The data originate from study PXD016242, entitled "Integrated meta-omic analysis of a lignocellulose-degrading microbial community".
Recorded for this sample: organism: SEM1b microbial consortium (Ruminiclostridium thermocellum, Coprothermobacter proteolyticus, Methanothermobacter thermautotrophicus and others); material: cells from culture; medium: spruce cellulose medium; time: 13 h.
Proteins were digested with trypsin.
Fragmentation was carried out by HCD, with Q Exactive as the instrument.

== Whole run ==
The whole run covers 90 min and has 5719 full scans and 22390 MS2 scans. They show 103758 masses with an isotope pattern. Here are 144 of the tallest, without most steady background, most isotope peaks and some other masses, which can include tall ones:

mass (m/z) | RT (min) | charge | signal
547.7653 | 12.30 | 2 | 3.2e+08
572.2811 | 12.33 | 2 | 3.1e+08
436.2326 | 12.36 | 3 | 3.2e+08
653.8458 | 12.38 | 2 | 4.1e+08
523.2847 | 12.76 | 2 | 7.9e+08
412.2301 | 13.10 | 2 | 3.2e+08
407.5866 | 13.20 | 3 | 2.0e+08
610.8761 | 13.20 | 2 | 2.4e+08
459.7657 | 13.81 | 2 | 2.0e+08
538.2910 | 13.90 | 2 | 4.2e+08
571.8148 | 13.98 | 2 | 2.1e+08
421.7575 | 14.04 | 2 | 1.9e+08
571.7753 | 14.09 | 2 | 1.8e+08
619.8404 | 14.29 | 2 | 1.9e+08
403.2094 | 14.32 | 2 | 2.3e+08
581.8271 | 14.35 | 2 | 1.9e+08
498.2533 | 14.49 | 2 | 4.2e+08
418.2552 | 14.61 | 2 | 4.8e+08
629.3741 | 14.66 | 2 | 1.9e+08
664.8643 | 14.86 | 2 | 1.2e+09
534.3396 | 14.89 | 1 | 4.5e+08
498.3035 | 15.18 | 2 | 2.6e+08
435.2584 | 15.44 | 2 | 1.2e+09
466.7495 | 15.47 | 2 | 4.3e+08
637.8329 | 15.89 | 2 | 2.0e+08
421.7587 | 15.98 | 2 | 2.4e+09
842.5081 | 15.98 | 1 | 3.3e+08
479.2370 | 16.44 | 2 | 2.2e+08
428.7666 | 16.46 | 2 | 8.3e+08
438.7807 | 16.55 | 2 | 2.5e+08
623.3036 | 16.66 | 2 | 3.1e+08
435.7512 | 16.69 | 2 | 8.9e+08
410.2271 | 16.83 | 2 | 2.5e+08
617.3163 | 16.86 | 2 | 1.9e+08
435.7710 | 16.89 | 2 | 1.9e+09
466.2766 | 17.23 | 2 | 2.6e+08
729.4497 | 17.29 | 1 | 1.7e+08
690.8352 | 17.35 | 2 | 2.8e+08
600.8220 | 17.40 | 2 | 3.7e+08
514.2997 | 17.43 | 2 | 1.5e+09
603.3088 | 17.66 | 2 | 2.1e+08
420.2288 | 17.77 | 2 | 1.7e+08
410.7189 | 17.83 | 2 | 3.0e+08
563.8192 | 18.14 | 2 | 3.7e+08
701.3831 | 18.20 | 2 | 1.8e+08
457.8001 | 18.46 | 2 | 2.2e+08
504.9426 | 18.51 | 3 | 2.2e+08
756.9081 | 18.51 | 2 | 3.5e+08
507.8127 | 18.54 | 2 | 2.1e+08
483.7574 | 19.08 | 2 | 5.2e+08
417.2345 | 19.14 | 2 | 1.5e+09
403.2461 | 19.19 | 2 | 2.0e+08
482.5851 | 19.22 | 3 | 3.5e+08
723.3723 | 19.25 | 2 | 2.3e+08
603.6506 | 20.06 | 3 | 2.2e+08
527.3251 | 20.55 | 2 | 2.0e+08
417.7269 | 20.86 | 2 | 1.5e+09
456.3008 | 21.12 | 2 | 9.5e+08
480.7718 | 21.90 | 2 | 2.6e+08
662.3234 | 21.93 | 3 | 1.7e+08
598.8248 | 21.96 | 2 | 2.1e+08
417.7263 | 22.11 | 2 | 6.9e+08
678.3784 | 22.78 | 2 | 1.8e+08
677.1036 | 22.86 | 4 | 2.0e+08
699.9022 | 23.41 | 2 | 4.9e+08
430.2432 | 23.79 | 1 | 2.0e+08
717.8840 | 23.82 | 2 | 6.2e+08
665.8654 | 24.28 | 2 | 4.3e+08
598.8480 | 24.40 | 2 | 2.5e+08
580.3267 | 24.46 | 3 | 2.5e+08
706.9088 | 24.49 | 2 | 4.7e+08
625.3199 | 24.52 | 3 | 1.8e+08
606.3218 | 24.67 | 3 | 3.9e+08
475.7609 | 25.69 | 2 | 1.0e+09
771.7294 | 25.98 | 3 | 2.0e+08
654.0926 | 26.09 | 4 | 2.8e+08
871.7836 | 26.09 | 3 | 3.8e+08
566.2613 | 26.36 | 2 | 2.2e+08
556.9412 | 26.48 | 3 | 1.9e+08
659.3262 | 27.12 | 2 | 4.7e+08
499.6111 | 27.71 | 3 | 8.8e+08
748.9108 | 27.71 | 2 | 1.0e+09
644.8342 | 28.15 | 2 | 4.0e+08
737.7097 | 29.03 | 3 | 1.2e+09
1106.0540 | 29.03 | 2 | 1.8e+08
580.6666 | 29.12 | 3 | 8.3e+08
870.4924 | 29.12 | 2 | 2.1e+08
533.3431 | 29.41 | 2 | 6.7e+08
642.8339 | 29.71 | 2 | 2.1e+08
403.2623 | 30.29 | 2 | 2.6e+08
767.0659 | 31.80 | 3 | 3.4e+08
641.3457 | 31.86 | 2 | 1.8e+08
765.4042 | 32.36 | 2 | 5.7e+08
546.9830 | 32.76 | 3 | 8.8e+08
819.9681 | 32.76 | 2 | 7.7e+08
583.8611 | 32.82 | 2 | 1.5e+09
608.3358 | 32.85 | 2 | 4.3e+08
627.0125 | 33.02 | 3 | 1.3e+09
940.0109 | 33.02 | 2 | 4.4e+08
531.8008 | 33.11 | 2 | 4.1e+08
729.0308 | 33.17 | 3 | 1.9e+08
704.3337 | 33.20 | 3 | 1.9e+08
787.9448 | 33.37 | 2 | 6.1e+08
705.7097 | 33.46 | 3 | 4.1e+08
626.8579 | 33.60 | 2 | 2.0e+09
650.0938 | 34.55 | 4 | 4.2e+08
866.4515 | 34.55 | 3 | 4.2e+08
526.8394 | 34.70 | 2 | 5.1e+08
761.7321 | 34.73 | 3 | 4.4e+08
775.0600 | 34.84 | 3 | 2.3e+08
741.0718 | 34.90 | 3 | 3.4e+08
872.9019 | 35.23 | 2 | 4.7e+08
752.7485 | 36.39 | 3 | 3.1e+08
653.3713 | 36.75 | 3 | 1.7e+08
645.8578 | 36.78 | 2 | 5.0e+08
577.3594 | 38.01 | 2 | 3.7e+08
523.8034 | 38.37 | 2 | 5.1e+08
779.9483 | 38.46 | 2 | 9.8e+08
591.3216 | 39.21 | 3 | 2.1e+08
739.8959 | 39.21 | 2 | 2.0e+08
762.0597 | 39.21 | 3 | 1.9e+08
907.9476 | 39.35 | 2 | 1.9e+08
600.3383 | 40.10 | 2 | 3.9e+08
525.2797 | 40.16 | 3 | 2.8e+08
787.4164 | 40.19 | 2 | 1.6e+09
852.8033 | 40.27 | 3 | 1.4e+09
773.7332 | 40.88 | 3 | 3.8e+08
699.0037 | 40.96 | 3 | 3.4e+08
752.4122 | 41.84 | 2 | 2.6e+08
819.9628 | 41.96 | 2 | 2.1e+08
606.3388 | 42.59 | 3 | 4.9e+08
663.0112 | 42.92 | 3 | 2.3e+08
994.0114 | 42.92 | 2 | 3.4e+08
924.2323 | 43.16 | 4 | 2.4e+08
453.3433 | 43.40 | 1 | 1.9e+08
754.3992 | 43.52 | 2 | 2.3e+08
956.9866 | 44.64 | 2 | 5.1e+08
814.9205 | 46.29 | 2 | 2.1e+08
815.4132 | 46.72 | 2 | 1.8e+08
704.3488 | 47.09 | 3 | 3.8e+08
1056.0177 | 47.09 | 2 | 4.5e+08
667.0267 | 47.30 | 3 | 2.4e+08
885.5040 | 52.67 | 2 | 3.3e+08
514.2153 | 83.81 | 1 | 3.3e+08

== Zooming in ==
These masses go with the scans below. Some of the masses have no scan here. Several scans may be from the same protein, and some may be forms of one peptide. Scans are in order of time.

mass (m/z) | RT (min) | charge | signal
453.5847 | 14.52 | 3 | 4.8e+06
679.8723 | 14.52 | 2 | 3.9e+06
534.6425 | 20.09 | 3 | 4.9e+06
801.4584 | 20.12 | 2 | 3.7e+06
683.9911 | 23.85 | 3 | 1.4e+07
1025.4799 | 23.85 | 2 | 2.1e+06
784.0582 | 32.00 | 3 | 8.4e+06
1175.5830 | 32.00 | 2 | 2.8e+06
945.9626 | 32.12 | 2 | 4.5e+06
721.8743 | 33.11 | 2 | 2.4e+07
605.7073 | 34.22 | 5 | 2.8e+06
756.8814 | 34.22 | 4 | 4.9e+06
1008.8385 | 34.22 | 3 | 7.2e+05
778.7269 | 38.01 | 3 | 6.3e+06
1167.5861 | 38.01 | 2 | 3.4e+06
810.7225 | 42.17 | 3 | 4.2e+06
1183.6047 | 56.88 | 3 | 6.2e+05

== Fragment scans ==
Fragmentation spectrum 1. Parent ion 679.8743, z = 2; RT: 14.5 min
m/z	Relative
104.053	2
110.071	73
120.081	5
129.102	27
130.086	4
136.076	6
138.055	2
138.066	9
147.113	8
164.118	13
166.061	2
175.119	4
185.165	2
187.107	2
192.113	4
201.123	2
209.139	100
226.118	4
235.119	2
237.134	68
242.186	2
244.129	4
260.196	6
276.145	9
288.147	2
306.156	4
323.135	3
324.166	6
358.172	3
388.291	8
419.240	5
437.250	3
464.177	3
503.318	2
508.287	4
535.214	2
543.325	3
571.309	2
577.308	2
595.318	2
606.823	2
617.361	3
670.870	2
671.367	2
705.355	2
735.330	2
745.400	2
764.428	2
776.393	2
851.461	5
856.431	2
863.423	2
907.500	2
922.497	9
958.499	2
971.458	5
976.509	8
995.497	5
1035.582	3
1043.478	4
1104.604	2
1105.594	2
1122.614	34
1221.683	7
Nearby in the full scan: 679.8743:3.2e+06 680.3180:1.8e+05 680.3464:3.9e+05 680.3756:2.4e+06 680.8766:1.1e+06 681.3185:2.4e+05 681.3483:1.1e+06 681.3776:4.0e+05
Assigned peaks: 147.113 (y1+ +K), 260.196 (y2+ +I), 388.291 (y3+ +K), 503.318 (y4+ +D), 617.361 (y5+ +N), 764.428 (y6+ +F), 851.461 (y7+ +S), 922.497 (y8+ +A), 1035.582 (y9+ +I), 1122.614 (y10+ +S), 1221.683 (y11+ +V), 237.134 (b2+ +HV), 324.166 (b3+ +S), 437.250 (b4+ +I), 508.287 (b5+ +A), 595.318 (b6+ +S), 856.431 (b8+ +FN), 971.458 (b9+ +D), 606.823 (b11++ +KI), 129.102 (y1-H2O+), 130.086 (y1-NH3+), 242.186 (y2-H2O+), 1104.604 (y10-H2O+), 1105.594 (y10-NH3+), 306.156 (b3-H2O+), 419.240 (b4-H2O+), 577.308 (b6-H2O+), 209.139 (a2+), 670.870 (p-H2O++), 671.367 (p-NH3++), 187.107 (internal VS), 201.123 (internal SI), 244.129 (internal DK), 358.172 (internal NDK), 464.177 (internal SFND), 110.071 (imm(H)), 120.081 (imm(F))
Best match: HVSIASFNDKIK (prob. 99%)

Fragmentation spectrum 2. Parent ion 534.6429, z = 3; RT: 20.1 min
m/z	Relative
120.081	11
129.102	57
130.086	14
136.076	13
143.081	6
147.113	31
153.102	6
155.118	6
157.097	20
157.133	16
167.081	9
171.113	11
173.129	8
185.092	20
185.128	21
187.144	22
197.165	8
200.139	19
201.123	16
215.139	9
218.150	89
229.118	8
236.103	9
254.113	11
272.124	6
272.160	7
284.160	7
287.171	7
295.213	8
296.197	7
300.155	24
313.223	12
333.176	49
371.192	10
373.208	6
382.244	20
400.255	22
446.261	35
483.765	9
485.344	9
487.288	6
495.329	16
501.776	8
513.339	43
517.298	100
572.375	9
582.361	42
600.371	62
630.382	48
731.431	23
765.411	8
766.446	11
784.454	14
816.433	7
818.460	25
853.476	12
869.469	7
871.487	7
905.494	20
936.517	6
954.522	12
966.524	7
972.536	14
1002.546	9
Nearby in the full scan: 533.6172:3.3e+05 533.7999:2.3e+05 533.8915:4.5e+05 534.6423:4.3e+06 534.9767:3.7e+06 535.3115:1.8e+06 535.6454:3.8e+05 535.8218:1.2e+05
Assigned peaks: 147.113 (y1+ +K), 218.150 (y2+ +A), 333.176 (y3+ +D), 446.261 (y4+ +I), 517.298 (y5+ +A), 630.382 (y6+ +L), 731.431 (y7+ +T), 818.460 (y8+ +S), 905.494 (y9+ +S), 1002.546 (y10+ +P), 501.776 (y10++), 200.139 (b2+ +KA), 313.223 (b3+ +L), 400.255 (b4+ +S), 513.339 (b5+ +I), 600.371 (b6+ +S), 784.454 (b8+ +PS), 871.487 (b9+ +S), 972.536 (b10+ +T), 129.102 (y1-H2O+), 130.086 (y1-NH3+), 201.123 (y2-NH3+), 295.213 (b3-H2O+), 296.197 (b3-NH3+), 382.244 (b4-H2O+), 495.329 (b5-H2O+), 582.361 (b6-H2O+), 766.446 (b8-H2O+), 853.476 (b9-H2O+), 954.522 (b10-H2O+), 485.344 (a5+), 572.375 (a6+), 157.097 (internal SP-CO), 157.133 (internal AL-CO), 167.081 (internal SP-H2O), 185.092 (internal SP), 185.128 (internal AL), 187.144 (internal TL-CO), 215.139 (internal TL), 229.118 (internal ID), 254.113 (internal SPS-H2O), 272.124 (internal SPS), 272.160 (internal ALS), 300.155 (internal AID), 371.192 (internal AIDA), 373.208 (internal STLA)
Best match: KALSISPSSTLAIDAK (prob. 99%)

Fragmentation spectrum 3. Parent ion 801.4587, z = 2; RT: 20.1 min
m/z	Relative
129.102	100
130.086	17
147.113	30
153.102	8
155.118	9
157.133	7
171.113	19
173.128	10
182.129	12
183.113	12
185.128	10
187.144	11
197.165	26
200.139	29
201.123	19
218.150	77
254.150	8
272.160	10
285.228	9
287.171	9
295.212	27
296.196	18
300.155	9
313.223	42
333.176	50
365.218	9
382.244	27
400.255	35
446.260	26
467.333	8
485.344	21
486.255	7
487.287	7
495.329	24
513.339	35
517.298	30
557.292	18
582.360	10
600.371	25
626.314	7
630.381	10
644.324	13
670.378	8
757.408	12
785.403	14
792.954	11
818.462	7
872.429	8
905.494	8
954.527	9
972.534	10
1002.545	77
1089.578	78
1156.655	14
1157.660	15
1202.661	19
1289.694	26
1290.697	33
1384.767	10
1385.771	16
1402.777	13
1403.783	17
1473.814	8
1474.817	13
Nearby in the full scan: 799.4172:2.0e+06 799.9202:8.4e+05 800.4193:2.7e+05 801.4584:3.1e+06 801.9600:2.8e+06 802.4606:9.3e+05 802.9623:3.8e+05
Same neutral mass as scan 2, in a different charge state and at about the same time. The peaks in common include that scan's y2+, y3+, y4+, y5+, y6+, y8+, y9+ and y10+.
Assigned peaks: 147.113 (y1+ +K), 218.150 (y2+ +A), 333.176 (y3+ +D), 446.260 (y4+ +I), 517.298 (y5+ +A), 630.381 (y6+ +L), 818.462 (y8+ +ST), 905.494 (y9+ +S), 1002.545 (y10+ +P), 1089.578 (y11+ +S), 1202.661 (y12+ +I), 1289.694 (y13+ +S), 1402.777 (y14+ +L), 1473.814 (y15+ +A), 200.139 (b2+ +KA), 313.223 (b3+ +L), 400.255 (b4+ +S), 513.339 (b5+ +I), 600.371 (b6+ +S), 972.534 (b10+), 1156.655 (b12+ +LA), 1384.767 (b14+ +ID), 129.102 (y1-H2O+), 130.086 (y1-NH3+), 201.123 (y2-NH3+), 182.129 (b2-H2O+), 183.113 (b2-NH3+), 295.212 (b3-H2O+), 296.196 (b3-NH3+), 382.244 (b4-H2O+), 495.329 (b5-H2O+), 582.360 (b6-H2O+), 954.527 (b10-H2O+), 285.228 (a3+), 485.344 (a5+), 157.133 (internal AL-CO), 185.128 (internal AL), 254.150 (internal ALS-H2O), 272.160 (internal ALS), 300.155 (internal AID), 486.255 (internal PSSTL), 557.292 (internal PSSTLA), 1157.660 (b12+ isotope), 1290.697 (y13+ isotope), 1385.771 (b14+ isotope), 1403.783 (y14+ isotope), 1474.817 (y15+ isotope)
Best match: KALSISPSSTLAIDAK (prob. 99%)

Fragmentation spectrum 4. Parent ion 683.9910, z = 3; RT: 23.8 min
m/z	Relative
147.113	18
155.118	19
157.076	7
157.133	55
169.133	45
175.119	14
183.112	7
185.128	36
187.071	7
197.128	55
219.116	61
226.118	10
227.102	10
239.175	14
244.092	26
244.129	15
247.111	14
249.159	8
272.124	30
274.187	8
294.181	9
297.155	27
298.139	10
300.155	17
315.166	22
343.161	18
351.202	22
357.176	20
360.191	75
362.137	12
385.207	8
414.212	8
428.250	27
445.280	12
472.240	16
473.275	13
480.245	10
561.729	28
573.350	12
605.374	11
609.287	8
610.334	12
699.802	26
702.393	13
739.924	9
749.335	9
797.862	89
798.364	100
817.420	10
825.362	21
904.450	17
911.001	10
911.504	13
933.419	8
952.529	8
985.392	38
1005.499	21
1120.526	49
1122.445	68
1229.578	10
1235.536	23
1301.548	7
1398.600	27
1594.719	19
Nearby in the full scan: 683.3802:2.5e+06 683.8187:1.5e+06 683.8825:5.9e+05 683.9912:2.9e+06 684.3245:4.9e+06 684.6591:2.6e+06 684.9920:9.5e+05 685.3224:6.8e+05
Assigned peaks: 147.113 (y1+ +K), 294.181 (y2+ +F), 351.202 (y3+ +G), 480.245 (y4+ +E), 609.287 (y5+ +E), 825.362 (y7+ +SE), 985.392 (y8+ +C(cam)), 1122.445 (y9+ +H), 561.729 (y9++), 1235.536 (y10+ +I), 1398.600 (y11+ +Y), 699.802 (y11++), 749.335 (y12++ +V), 1594.719 (y13+ +P), 797.862 (y13++), 933.419 (y16++ +DGV), 185.128 (b2+ +LA), 300.155 (b3+ +D), 357.176 (b4+ +G), 157.133 (a2+), 244.092 (internal ADG), 272.124 (internal DGV), 343.161 (internal ADGV), 360.191 (internal PVY), 414.212 (internal YIH), 473.275 (internal PVYI), 610.334 (internal PVYIH), 798.364 (y13++ isotope)
Best match: LADGVPVYIHC(cam)SEEEGFK (prob. 99%)

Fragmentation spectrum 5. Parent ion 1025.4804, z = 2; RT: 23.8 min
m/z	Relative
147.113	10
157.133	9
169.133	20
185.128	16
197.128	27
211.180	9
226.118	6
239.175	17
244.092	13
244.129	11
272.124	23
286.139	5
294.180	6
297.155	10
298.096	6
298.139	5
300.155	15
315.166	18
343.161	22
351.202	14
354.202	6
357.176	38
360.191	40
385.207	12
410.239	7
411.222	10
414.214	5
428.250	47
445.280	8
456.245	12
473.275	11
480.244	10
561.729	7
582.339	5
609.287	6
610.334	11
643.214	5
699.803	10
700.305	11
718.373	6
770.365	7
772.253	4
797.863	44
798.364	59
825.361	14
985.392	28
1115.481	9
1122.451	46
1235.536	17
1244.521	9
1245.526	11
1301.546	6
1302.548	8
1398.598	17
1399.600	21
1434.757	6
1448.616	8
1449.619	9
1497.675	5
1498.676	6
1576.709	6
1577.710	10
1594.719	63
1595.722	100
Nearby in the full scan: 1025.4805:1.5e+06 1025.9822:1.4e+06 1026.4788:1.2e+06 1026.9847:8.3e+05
Same neutral mass as scan 4, in a different charge state and at about the same time. Shared peaks include scan 4's y8+, y9+, y9++, y10+, y11+, y11++, y13+ and y13++.
Assigned peaks: 147.113 (y1+ +K), 294.180 (y2+ +F), 351.202 (y3+ +G), 480.244 (y4+ +E), 609.287 (y5+ +E), 825.361 (y7+ +SE), 985.392 (y8+ +C(cam)), 1122.451 (y9+ +H), 561.729 (y9++), 1235.536 (y10+ +I), 1398.598 (y11+ +Y), 699.803 (y11++), 1497.675 (y12+ +V), 1594.719 (y13+ +P), 797.863 (y13++), 185.128 (b2+ +LA), 300.155 (b3+ +D), 357.176 (b4+ +G), 456.245 (b5+ +V), 1576.709 (y13-H2O+), 157.133 (a2+), 428.250 (a5+), 244.092 (internal ADG), 272.124 (internal DGV), 343.161 (internal ADGV), 360.191 (internal PVY), 414.214 (internal YIH), 473.275 (internal PVYI), 610.334 (internal PVYIH), 770.365 (internal PVYIHC(cam)), 700.305 (y11++ isotope), 798.364 (y13++ isotope), 1399.600 (y11+ isotope), 1498.676 (y12+ isotope), 1577.710 (y13-H2O+ isotope), 1595.722 (y13+ isotope)
Best match: LADGVPVYIHC(cam)SEEEGFK (prob. 99%)

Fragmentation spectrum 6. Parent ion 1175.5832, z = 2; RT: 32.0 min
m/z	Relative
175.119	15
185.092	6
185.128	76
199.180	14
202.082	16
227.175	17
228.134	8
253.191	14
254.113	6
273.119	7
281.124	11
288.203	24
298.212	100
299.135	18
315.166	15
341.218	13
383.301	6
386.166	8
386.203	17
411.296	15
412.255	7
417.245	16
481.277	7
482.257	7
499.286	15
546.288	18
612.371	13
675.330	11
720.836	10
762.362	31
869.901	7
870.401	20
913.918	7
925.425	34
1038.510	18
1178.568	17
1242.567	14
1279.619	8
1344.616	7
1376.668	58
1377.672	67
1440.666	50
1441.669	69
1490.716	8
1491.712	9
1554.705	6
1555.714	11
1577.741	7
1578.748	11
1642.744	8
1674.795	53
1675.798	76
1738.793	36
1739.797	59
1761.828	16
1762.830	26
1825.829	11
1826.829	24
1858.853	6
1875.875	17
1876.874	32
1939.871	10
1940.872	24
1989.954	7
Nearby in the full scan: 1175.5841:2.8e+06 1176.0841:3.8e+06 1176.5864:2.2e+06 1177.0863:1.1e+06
Assigned peaks: 175.119 (y1+ +R), 288.203 (y2+ +L), 417.245 (y3+ +E), 546.288 (y4+ +E), 675.330 (y5+ +E), 762.362 (y6+ +S), 925.425 (y7+ +Y), 1038.510 (y8+ +I), 1242.567 (y10+ +GM(ox)), 1440.666 (y12+ +PT), 720.836 (y12++), 1554.705 (y13+ +N), 1738.793 (y15+ +PS), 869.901 (y15++), 1825.829 (y16+ +S), 1939.871 (y17+ +N), 185.128 (b2+ +AI), 298.212 (b3+ +I), 411.296 (b4+ +I), 612.371 (b6+ +NS), 1178.568 (y10-CH4SO+), 1279.619 (y11-CH4SO+), 1376.668 (y12-CH4SO+), 1490.716 (y13-CH4SO+), 1577.741 (y14-CH4SO+), 1674.795 (y15-CH4SO+), 1761.828 (y16-CH4SO+), 1875.875 (y17-CH4SO+), 383.301 (a4+), 281.124 (internal NSP-H2O), 299.135 (internal NSP), 315.166 (internal INS), 341.218 (internal IIN), 386.166 (internal NSPS), 1377.672 (y12-CH4SO+ isotope), 1441.669 (y12+ isotope), 1491.712 (y13-CH4SO+ isotope), 1555.714 (y13+ isotope), 1578.748 (y14-CH4SO+ isotope), 1675.798 (y15-CH4SO+ isotope), 1739.797 (y15+ isotope), 1762.830 (y16-CH4SO+ isotope), 1876.874 (y17-CH4SO+ isotope)
Best match: AIIINSPSNPTGM(ox)IYSEEELR (prob. 99%)

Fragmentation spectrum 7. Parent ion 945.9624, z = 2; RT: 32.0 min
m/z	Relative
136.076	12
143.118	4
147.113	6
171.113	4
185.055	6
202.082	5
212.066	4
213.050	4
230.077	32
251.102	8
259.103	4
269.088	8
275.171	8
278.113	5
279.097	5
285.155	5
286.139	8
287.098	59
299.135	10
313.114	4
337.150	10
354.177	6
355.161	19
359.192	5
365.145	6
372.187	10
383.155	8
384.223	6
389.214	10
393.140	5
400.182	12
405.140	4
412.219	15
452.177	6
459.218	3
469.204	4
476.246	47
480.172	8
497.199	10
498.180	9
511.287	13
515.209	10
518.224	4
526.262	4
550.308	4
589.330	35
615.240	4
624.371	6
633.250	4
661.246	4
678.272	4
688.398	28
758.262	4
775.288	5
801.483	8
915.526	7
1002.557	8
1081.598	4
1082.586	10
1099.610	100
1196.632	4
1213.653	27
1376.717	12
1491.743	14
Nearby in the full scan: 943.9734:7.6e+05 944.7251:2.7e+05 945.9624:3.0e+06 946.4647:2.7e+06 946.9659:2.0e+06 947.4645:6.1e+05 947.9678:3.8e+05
Assigned peaks: 147.113 (y1+ +K), 275.171 (y3+ +GA), 389.214 (y4+ +N), 476.246 (y5+ +S), 589.330 (y6+ +I), 688.398 (y7+ +V), 801.483 (y8+ +I), 915.526 (y9+ +N), 1002.557 (y10+ +S), 1099.610 (y11+ +P), 550.308 (y11++), 1213.653 (y12+ +N), 1376.717 (y13+ +Y), 1491.743 (y14+ +D), 230.077 (b2+ +DN), 287.098 (b3+ +G), 400.182 (b4+ +L), 515.209 (b5+ +D), 678.272 (b6+ +Y), 372.187 (y4-NH3+), 459.218 (y5-NH3+), 1081.598 (y11-H2O+), 1082.586 (y11-NH3+), 1196.632 (y12-NH3+), 212.066 (b2-H2O+), 213.050 (b2-NH3+), 269.088 (b3-H2O+), 383.155 (b4-NH3+), 497.199 (b5-H2O+), 498.180 (b5-NH3+), 661.246 (b6-NH3+), 775.288 (b7-NH3+), 202.082 (a2+), 259.103 (a3+), 143.118 (internal GL-CO), 171.113 (internal GL), 251.102 (internal DY-CO), 278.113 (internal YN), 279.097 (internal DY), 285.155 (internal NGL), 286.139 (internal GLD), 299.135 (internal NPS), 393.140 (internal DYN), 412.219 (internal PSNI), 511.287 (internal PSNIV), 624.371 (internal PSNIVI), 136.076 (imm(Y))
Best match: DNGLDYNPSNIVISNGAK (prob. 99%)

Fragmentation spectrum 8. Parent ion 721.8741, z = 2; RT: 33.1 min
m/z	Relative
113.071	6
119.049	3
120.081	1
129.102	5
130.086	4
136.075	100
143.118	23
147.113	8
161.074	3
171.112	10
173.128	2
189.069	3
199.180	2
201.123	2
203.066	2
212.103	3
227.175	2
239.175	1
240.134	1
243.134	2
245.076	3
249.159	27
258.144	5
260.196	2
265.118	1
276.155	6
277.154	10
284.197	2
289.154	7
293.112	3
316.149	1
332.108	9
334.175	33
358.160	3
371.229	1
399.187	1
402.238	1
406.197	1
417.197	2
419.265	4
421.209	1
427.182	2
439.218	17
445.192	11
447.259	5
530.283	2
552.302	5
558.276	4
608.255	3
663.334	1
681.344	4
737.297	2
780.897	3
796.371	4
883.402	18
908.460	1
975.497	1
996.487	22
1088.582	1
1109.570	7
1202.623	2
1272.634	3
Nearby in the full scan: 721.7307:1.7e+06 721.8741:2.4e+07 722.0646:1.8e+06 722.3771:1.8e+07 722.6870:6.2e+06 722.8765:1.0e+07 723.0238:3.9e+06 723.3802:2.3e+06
Assigned peaks: 147.113 (y1+ +K), 276.155 (y2+ +E), 439.218 (y3+ +Y), 552.302 (y4+ +I), 681.344 (y5+ +E), 796.371 (y6+ +D), 883.402 (y7+ +S), 996.487 (y8+ +I), 1109.570 (y9+ +I), 1272.634 (y10+ +Y), 171.112 (b2+ +GI), 334.175 (b3+ +Y), 447.259 (b4+ +I), 129.102 (y1-H2O+), 130.086 (y1-NH3+), 258.144 (y2-H2O+), 421.209 (y3-H2O+), 663.334 (y5-H2O+), 143.118 (a2+), 419.265 (a4+), 173.128 (internal IS-CO), 199.180 (internal II-CO), 201.123 (internal IS), 203.066 (internal SD), 227.175 (internal II), 243.134 (internal EI), 245.076 (internal DE), 249.159 (internal IY-CO), 265.118 (internal YE-CO), 277.154 (internal IY), 293.112 (internal YE), 316.149 (internal ISD), 332.108 (internal SDE), 358.160 (internal DEI), 406.197 (internal EIY), 445.192 (internal ISDE), 136.075 (imm(Y))
Best match: GIYIISDEIYEK (prob. 99%)

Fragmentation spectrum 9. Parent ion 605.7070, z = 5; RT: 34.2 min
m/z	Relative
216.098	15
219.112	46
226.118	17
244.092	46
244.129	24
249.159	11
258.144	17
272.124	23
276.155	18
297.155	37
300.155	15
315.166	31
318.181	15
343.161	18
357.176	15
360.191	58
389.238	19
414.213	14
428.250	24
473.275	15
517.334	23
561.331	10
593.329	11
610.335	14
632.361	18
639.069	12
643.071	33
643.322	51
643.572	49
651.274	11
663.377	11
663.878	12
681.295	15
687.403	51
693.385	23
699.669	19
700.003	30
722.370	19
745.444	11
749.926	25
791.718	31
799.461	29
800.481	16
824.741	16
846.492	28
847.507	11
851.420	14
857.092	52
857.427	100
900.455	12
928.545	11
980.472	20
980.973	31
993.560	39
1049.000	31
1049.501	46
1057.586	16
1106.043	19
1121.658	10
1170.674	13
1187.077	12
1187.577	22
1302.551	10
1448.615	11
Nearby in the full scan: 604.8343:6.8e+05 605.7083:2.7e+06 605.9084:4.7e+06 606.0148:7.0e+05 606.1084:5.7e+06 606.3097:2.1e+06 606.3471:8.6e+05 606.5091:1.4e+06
Against scan 4, this peptide measures about 974.55 Da heavier. Recurring here: scan 4's b3+ and b4+. Moved by the same mass, divided by the ion's charge: scan 4's y1+ to 1121.658 (y9+ here), y9++ to 1049.000 (y17++ here), y11++ to 1187.077 (y19++ here).
Assigned peaks: 276.155 (y2+ +EK), 389.238 (y3+ +L), 517.334 (y4+ +K), 632.361 (y5+ +D), 745.444 (y6+ +I), 846.492 (y7+ +T), 993.560 (y8+ +F), 1121.658 (y9+ +K), 561.331 (y9++), 663.377 (y11++ +GF), 900.455 (y15++), 980.472 (y16++ +C(cam)), 1049.000 (y17++ +H), 699.669 (y17+++), 1187.077 (y19++ +YI), 791.718 (y19+++), 824.741 (y20+++ +V), 857.092 (y21+++ +P), 300.155 (b3+ +LAD), 357.176 (b4+ +G), 258.144 (y2-H2O+), 244.092 (internal ADG), 272.124 (internal DGV), 343.161 (internal ADGV), 360.191 (internal PVY), 414.213 (internal YIH), 473.275 (internal PVYI), 610.335 (internal PVYIH), 663.878 (y11++ isotope), 700.003 (y17+++ isotope), 857.427 (y21+++ isotope), 980.973 (y16++ isotope), 1049.501 (y17++ isotope), 1187.577 (y19++ isotope)
Best match: LADGVPVYIHC(cam)SEEEGFKFTIDKLEK (prob. 99%)

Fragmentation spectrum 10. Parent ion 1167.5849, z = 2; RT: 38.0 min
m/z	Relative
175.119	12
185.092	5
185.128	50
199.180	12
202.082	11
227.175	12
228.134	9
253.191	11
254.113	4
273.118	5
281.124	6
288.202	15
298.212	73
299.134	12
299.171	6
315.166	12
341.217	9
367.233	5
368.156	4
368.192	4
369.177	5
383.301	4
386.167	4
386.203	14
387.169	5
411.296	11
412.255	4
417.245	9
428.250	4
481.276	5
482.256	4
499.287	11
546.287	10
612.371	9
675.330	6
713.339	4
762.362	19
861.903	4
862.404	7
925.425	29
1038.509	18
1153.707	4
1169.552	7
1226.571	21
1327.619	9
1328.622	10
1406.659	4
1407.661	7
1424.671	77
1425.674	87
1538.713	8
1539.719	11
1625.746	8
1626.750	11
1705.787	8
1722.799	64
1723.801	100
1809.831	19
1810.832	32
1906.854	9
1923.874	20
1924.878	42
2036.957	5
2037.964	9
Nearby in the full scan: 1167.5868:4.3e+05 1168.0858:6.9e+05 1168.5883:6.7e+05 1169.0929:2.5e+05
Against scan 6, this peptide measures about 16.00 Da lighter. Shared peaks include that scan's y1+, y2+, y3+, y4+, y5+, y6+, y7+ and y8+. Shifted by that mass, divided by the ion's charge: that scan's y10+ to 1226.571, y12+ to 1424.671, y13+ to 1538.713, y15+ to 1722.799, y15++ to 861.903.
Assigned peaks: 175.119 (y1+ +R), 288.202 (y2+ +L), 417.245 (y3+ +E), 546.287 (y4+ +E), 675.330 (y5+ +E), 762.362 (y6+ +S), 925.425 (y7+ +Y), 1038.509 (y8+ +I), 1169.552 (y9+ +M), 1226.571 (y10+ +G), 1327.619 (y11+ +T), 1424.671 (y12+ +P), 1538.713 (y13+ +N), 1625.746 (y14+ +S), 1722.799 (y15+ +P), 861.903 (y15++), 1809.831 (y16+ +S), 1923.874 (y17+ +N), 2036.957 (y18+ +I), 185.128 (b2+ +AI), 298.212 (b3+ +I), 411.296 (b4+ +I), 612.371 (b6+ +NS), 1406.659 (y12-H2O+), 1906.854 (y17-NH3+), 383.301 (a4+), 185.092 (internal SP), 199.180 (internal II-CO), 202.082 (internal NS), 227.175 (internal II), 228.134 (internal IN), 281.124 (internal NSP-H2O), 299.134 (internal NSP), 315.166 (internal INS), 341.217 (internal IIN), 386.167 (internal NSPS), 387.169 (internal PTGM), 428.250 (internal IINS), 862.404 (y15++ isotope), 1328.622 (y11+ isotope), 1425.674 (y12+ isotope), 1539.719 (y13+ isotope), 1626.750 (y14+ isotope), 1723.801 (y15+ isotope), 1810.832 (y16+ isotope), 1924.878 (y17+ isotope), 2037.964 (y18+ isotope)
Best match: AIIINSPSNPTGMIYSEEELR (prob. 99%)

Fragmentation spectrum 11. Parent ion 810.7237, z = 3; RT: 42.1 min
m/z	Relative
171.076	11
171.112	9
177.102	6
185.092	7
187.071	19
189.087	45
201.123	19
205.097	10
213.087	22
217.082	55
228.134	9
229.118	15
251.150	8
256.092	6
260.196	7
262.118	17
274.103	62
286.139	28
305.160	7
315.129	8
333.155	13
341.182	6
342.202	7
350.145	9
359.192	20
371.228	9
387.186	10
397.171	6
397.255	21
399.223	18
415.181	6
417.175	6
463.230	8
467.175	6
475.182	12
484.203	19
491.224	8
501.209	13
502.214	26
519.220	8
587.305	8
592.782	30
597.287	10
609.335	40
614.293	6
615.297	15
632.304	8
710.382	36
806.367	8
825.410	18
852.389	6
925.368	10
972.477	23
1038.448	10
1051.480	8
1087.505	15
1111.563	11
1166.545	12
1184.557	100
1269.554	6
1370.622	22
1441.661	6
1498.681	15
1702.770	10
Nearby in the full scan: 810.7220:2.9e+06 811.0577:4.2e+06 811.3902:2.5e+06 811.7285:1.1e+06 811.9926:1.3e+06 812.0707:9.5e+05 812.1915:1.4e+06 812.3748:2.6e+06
Assigned peaks: 260.196 (y2+ +IK), 397.255 (y3+ +H), 609.335 (y5+ +PD), 710.382 (y6+ +T), 825.410 (y7+ +D), 972.477 (y8+ +F), 1087.505 (y9+ +D), 1184.557 (y10+ +P), 592.782 (y10++), 1370.622 (y12+ +GE), 1441.661 (y13+ +A), 1498.681 (y14+ +G), 1702.770 (y16+ +GF), 217.082 (b2+ +SE), 274.103 (b3+ +G), 387.186 (b4+ +I), 502.214 (b5+ +D), 615.297 (b6+ +I), 1166.545 (y10-H2O+), 256.092 (b3-H2O+), 484.203 (b5-H2O+), 597.287 (b6-H2O+), 189.087 (a2+), 359.192 (a4+), 587.305 (a6+), 171.112 (internal GI), 177.102 (internal GF-CO), 185.092 (internal PD-CO), 187.071 (internal EG), 201.123 (internal ID-CO), 205.097 (internal GF), 213.087 (internal PD), 229.118 (internal ID), 251.150 (internal HI), 262.118 (internal GFG), 286.139 (internal GID), 315.129 (internal GAGE), 333.155 (internal GFGA), 342.202 (internal IDI), 350.145 (internal PDH), 399.223 (internal GIDI), 415.181 (internal EGID), 463.230 (internal PDHI), 475.182 (internal PDFD)
Best match: SEGIDIIGFGAGEPDFDTPDHIK (prob. 99%)

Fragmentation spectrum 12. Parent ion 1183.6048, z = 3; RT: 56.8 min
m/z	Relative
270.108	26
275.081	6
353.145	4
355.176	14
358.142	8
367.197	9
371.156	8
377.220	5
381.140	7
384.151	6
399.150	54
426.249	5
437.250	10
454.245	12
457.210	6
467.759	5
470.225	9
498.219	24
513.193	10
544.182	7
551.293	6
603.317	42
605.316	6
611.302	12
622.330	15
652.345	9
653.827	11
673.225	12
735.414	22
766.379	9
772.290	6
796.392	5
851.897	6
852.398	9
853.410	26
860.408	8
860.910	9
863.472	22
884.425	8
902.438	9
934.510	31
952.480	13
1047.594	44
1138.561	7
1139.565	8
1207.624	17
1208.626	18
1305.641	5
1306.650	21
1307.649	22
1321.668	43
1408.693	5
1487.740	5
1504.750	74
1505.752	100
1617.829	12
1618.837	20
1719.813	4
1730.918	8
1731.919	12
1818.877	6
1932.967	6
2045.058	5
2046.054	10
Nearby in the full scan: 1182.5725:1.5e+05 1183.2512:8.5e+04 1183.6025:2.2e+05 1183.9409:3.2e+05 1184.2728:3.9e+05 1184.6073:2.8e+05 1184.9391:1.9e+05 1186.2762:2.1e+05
Assigned peaks: 377.220 (y3+ +MVK), 603.317 (y5+ +PE), 766.379 (y6+ +Y), 853.410 (y7+ +S), 952.480 (y8+ +V), 1138.561 (y9+ +W), 1306.650 (y11+ +PA), 653.827 (y11++), 1504.750 (y13+ +PT), 1617.829 (y14+ +I), 1730.918 (y15+ +I), 437.250 (b4+), 551.293 (b5+ +N), 622.330 (b6+ +A), 735.414 (b7+ +L), 863.472 (b8+ +Q), 934.510 (b9+ +A), 467.759 (b9++), 1047.594 (b10+ +I), 1207.624 (b11+ +C(cam)), 1321.668 (b12+ +N), 1719.813 (b16+), 860.408 (b16++), 1818.877 (b17+ +V), 2045.058 (b19+ +II), 851.897 (b16-NH3++), 270.108 (internal PGD), 275.081 (internal C(cam)N), 355.176 (internal PAW), 358.142 (internal PEM), 367.197 (internal PTPA), 384.151 (internal NPGD), 399.150 (internal PGDE), 454.245 (internal PAWV), 457.210 (internal PEMV), 498.219 (internal PGDEV), 611.302 (internal PGDEVI), 652.345 (internal PTPAWV), 852.398 (b16-NH3++ isotope), 860.910 (b16++ isotope), 1139.565 (y9+ isotope), 1208.626 (b11+ isotope), 1307.649 (y11+ isotope), 1505.752 (y13+ isotope), 1618.837 (y14+ isotope), 1731.919 (y15+ isotope), 2046.054 (b19+ isotope)
Best match: HSLVNALQAIC(cam)NPGDEVIIPTPAWVSYPEMVK (prob. 99%)

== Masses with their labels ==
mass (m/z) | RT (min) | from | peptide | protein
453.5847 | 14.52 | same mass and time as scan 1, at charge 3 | HVSIASFNDKIK | Aminotransferase (A3DDG1)
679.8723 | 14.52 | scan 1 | HVSIASFNDKIK | Aminotransferase (A3DDG1)
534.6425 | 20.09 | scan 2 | KALSISPSSTLAIDAK | Aminotransferase (A3DDG1)
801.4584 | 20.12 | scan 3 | KALSISPSSTLAIDAK | Aminotransferase (A3DDG1)
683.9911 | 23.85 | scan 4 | LADGVPVYIHC(cam)SEEEGFK | Aminotransferase (A3DDG1)
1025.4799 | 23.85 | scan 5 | LADGVPVYIHC(cam)SEEEGFK | Aminotransferase (A3DDG1)
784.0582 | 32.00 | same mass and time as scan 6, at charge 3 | AIIINSPSNPTGM(ox)IYSEEELR | Aminotransferase (A3DDG1)
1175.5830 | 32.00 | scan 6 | AIIINSPSNPTGM(ox)IYSEEELR | Aminotransferase (A3DDG1)
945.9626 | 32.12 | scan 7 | DNGLDYNPSNIVISNGAK | Aminotransferase (A3DDG1)
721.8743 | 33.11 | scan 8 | GIYIISDEIYEK | Aminotransferase (A3DDG1)
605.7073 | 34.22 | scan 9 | LADGVPVYIHC(cam)SEEEGFKFTIDKLEK | Aminotransferase (A3DDG1)
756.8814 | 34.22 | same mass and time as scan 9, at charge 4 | LADGVPVYIHC(cam)SEEEGFKFTIDKLEK | Aminotransferase (A3DDG1)
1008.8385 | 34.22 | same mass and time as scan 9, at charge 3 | LADGVPVYIHC(cam)SEEEGFKFTIDKLEK | Aminotransferase (A3DDG1)
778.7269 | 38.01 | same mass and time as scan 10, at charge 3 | AIIINSPSNPTGMIYSEEELR | Aminotransferase (A3DDG1)
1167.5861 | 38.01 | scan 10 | AIIINSPSNPTGMIYSEEELR | Aminotransferase (A3DDG1)
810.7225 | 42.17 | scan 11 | SEGIDIIGFGAGEPDFDTPDHIK | Aminotransferase (A3DDG1)
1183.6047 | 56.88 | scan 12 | HSLVNALQAIC(cam)NPGDEVIIPTPAWVSYPEMVK | Aminotransferase (A3DDG1)

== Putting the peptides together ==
- Scans 1, 2, 3, 4, 5, 6, 7, 8, 9, 10, 11 and 12: 9 peptides of Aminotransferase (Cthe_0755, A3DDG1, Acetivibrio thermocellus). These scans cover residues 6-21, 27-49, 83-158, 166-186, 196-207 and 215-226 of its 395 residues.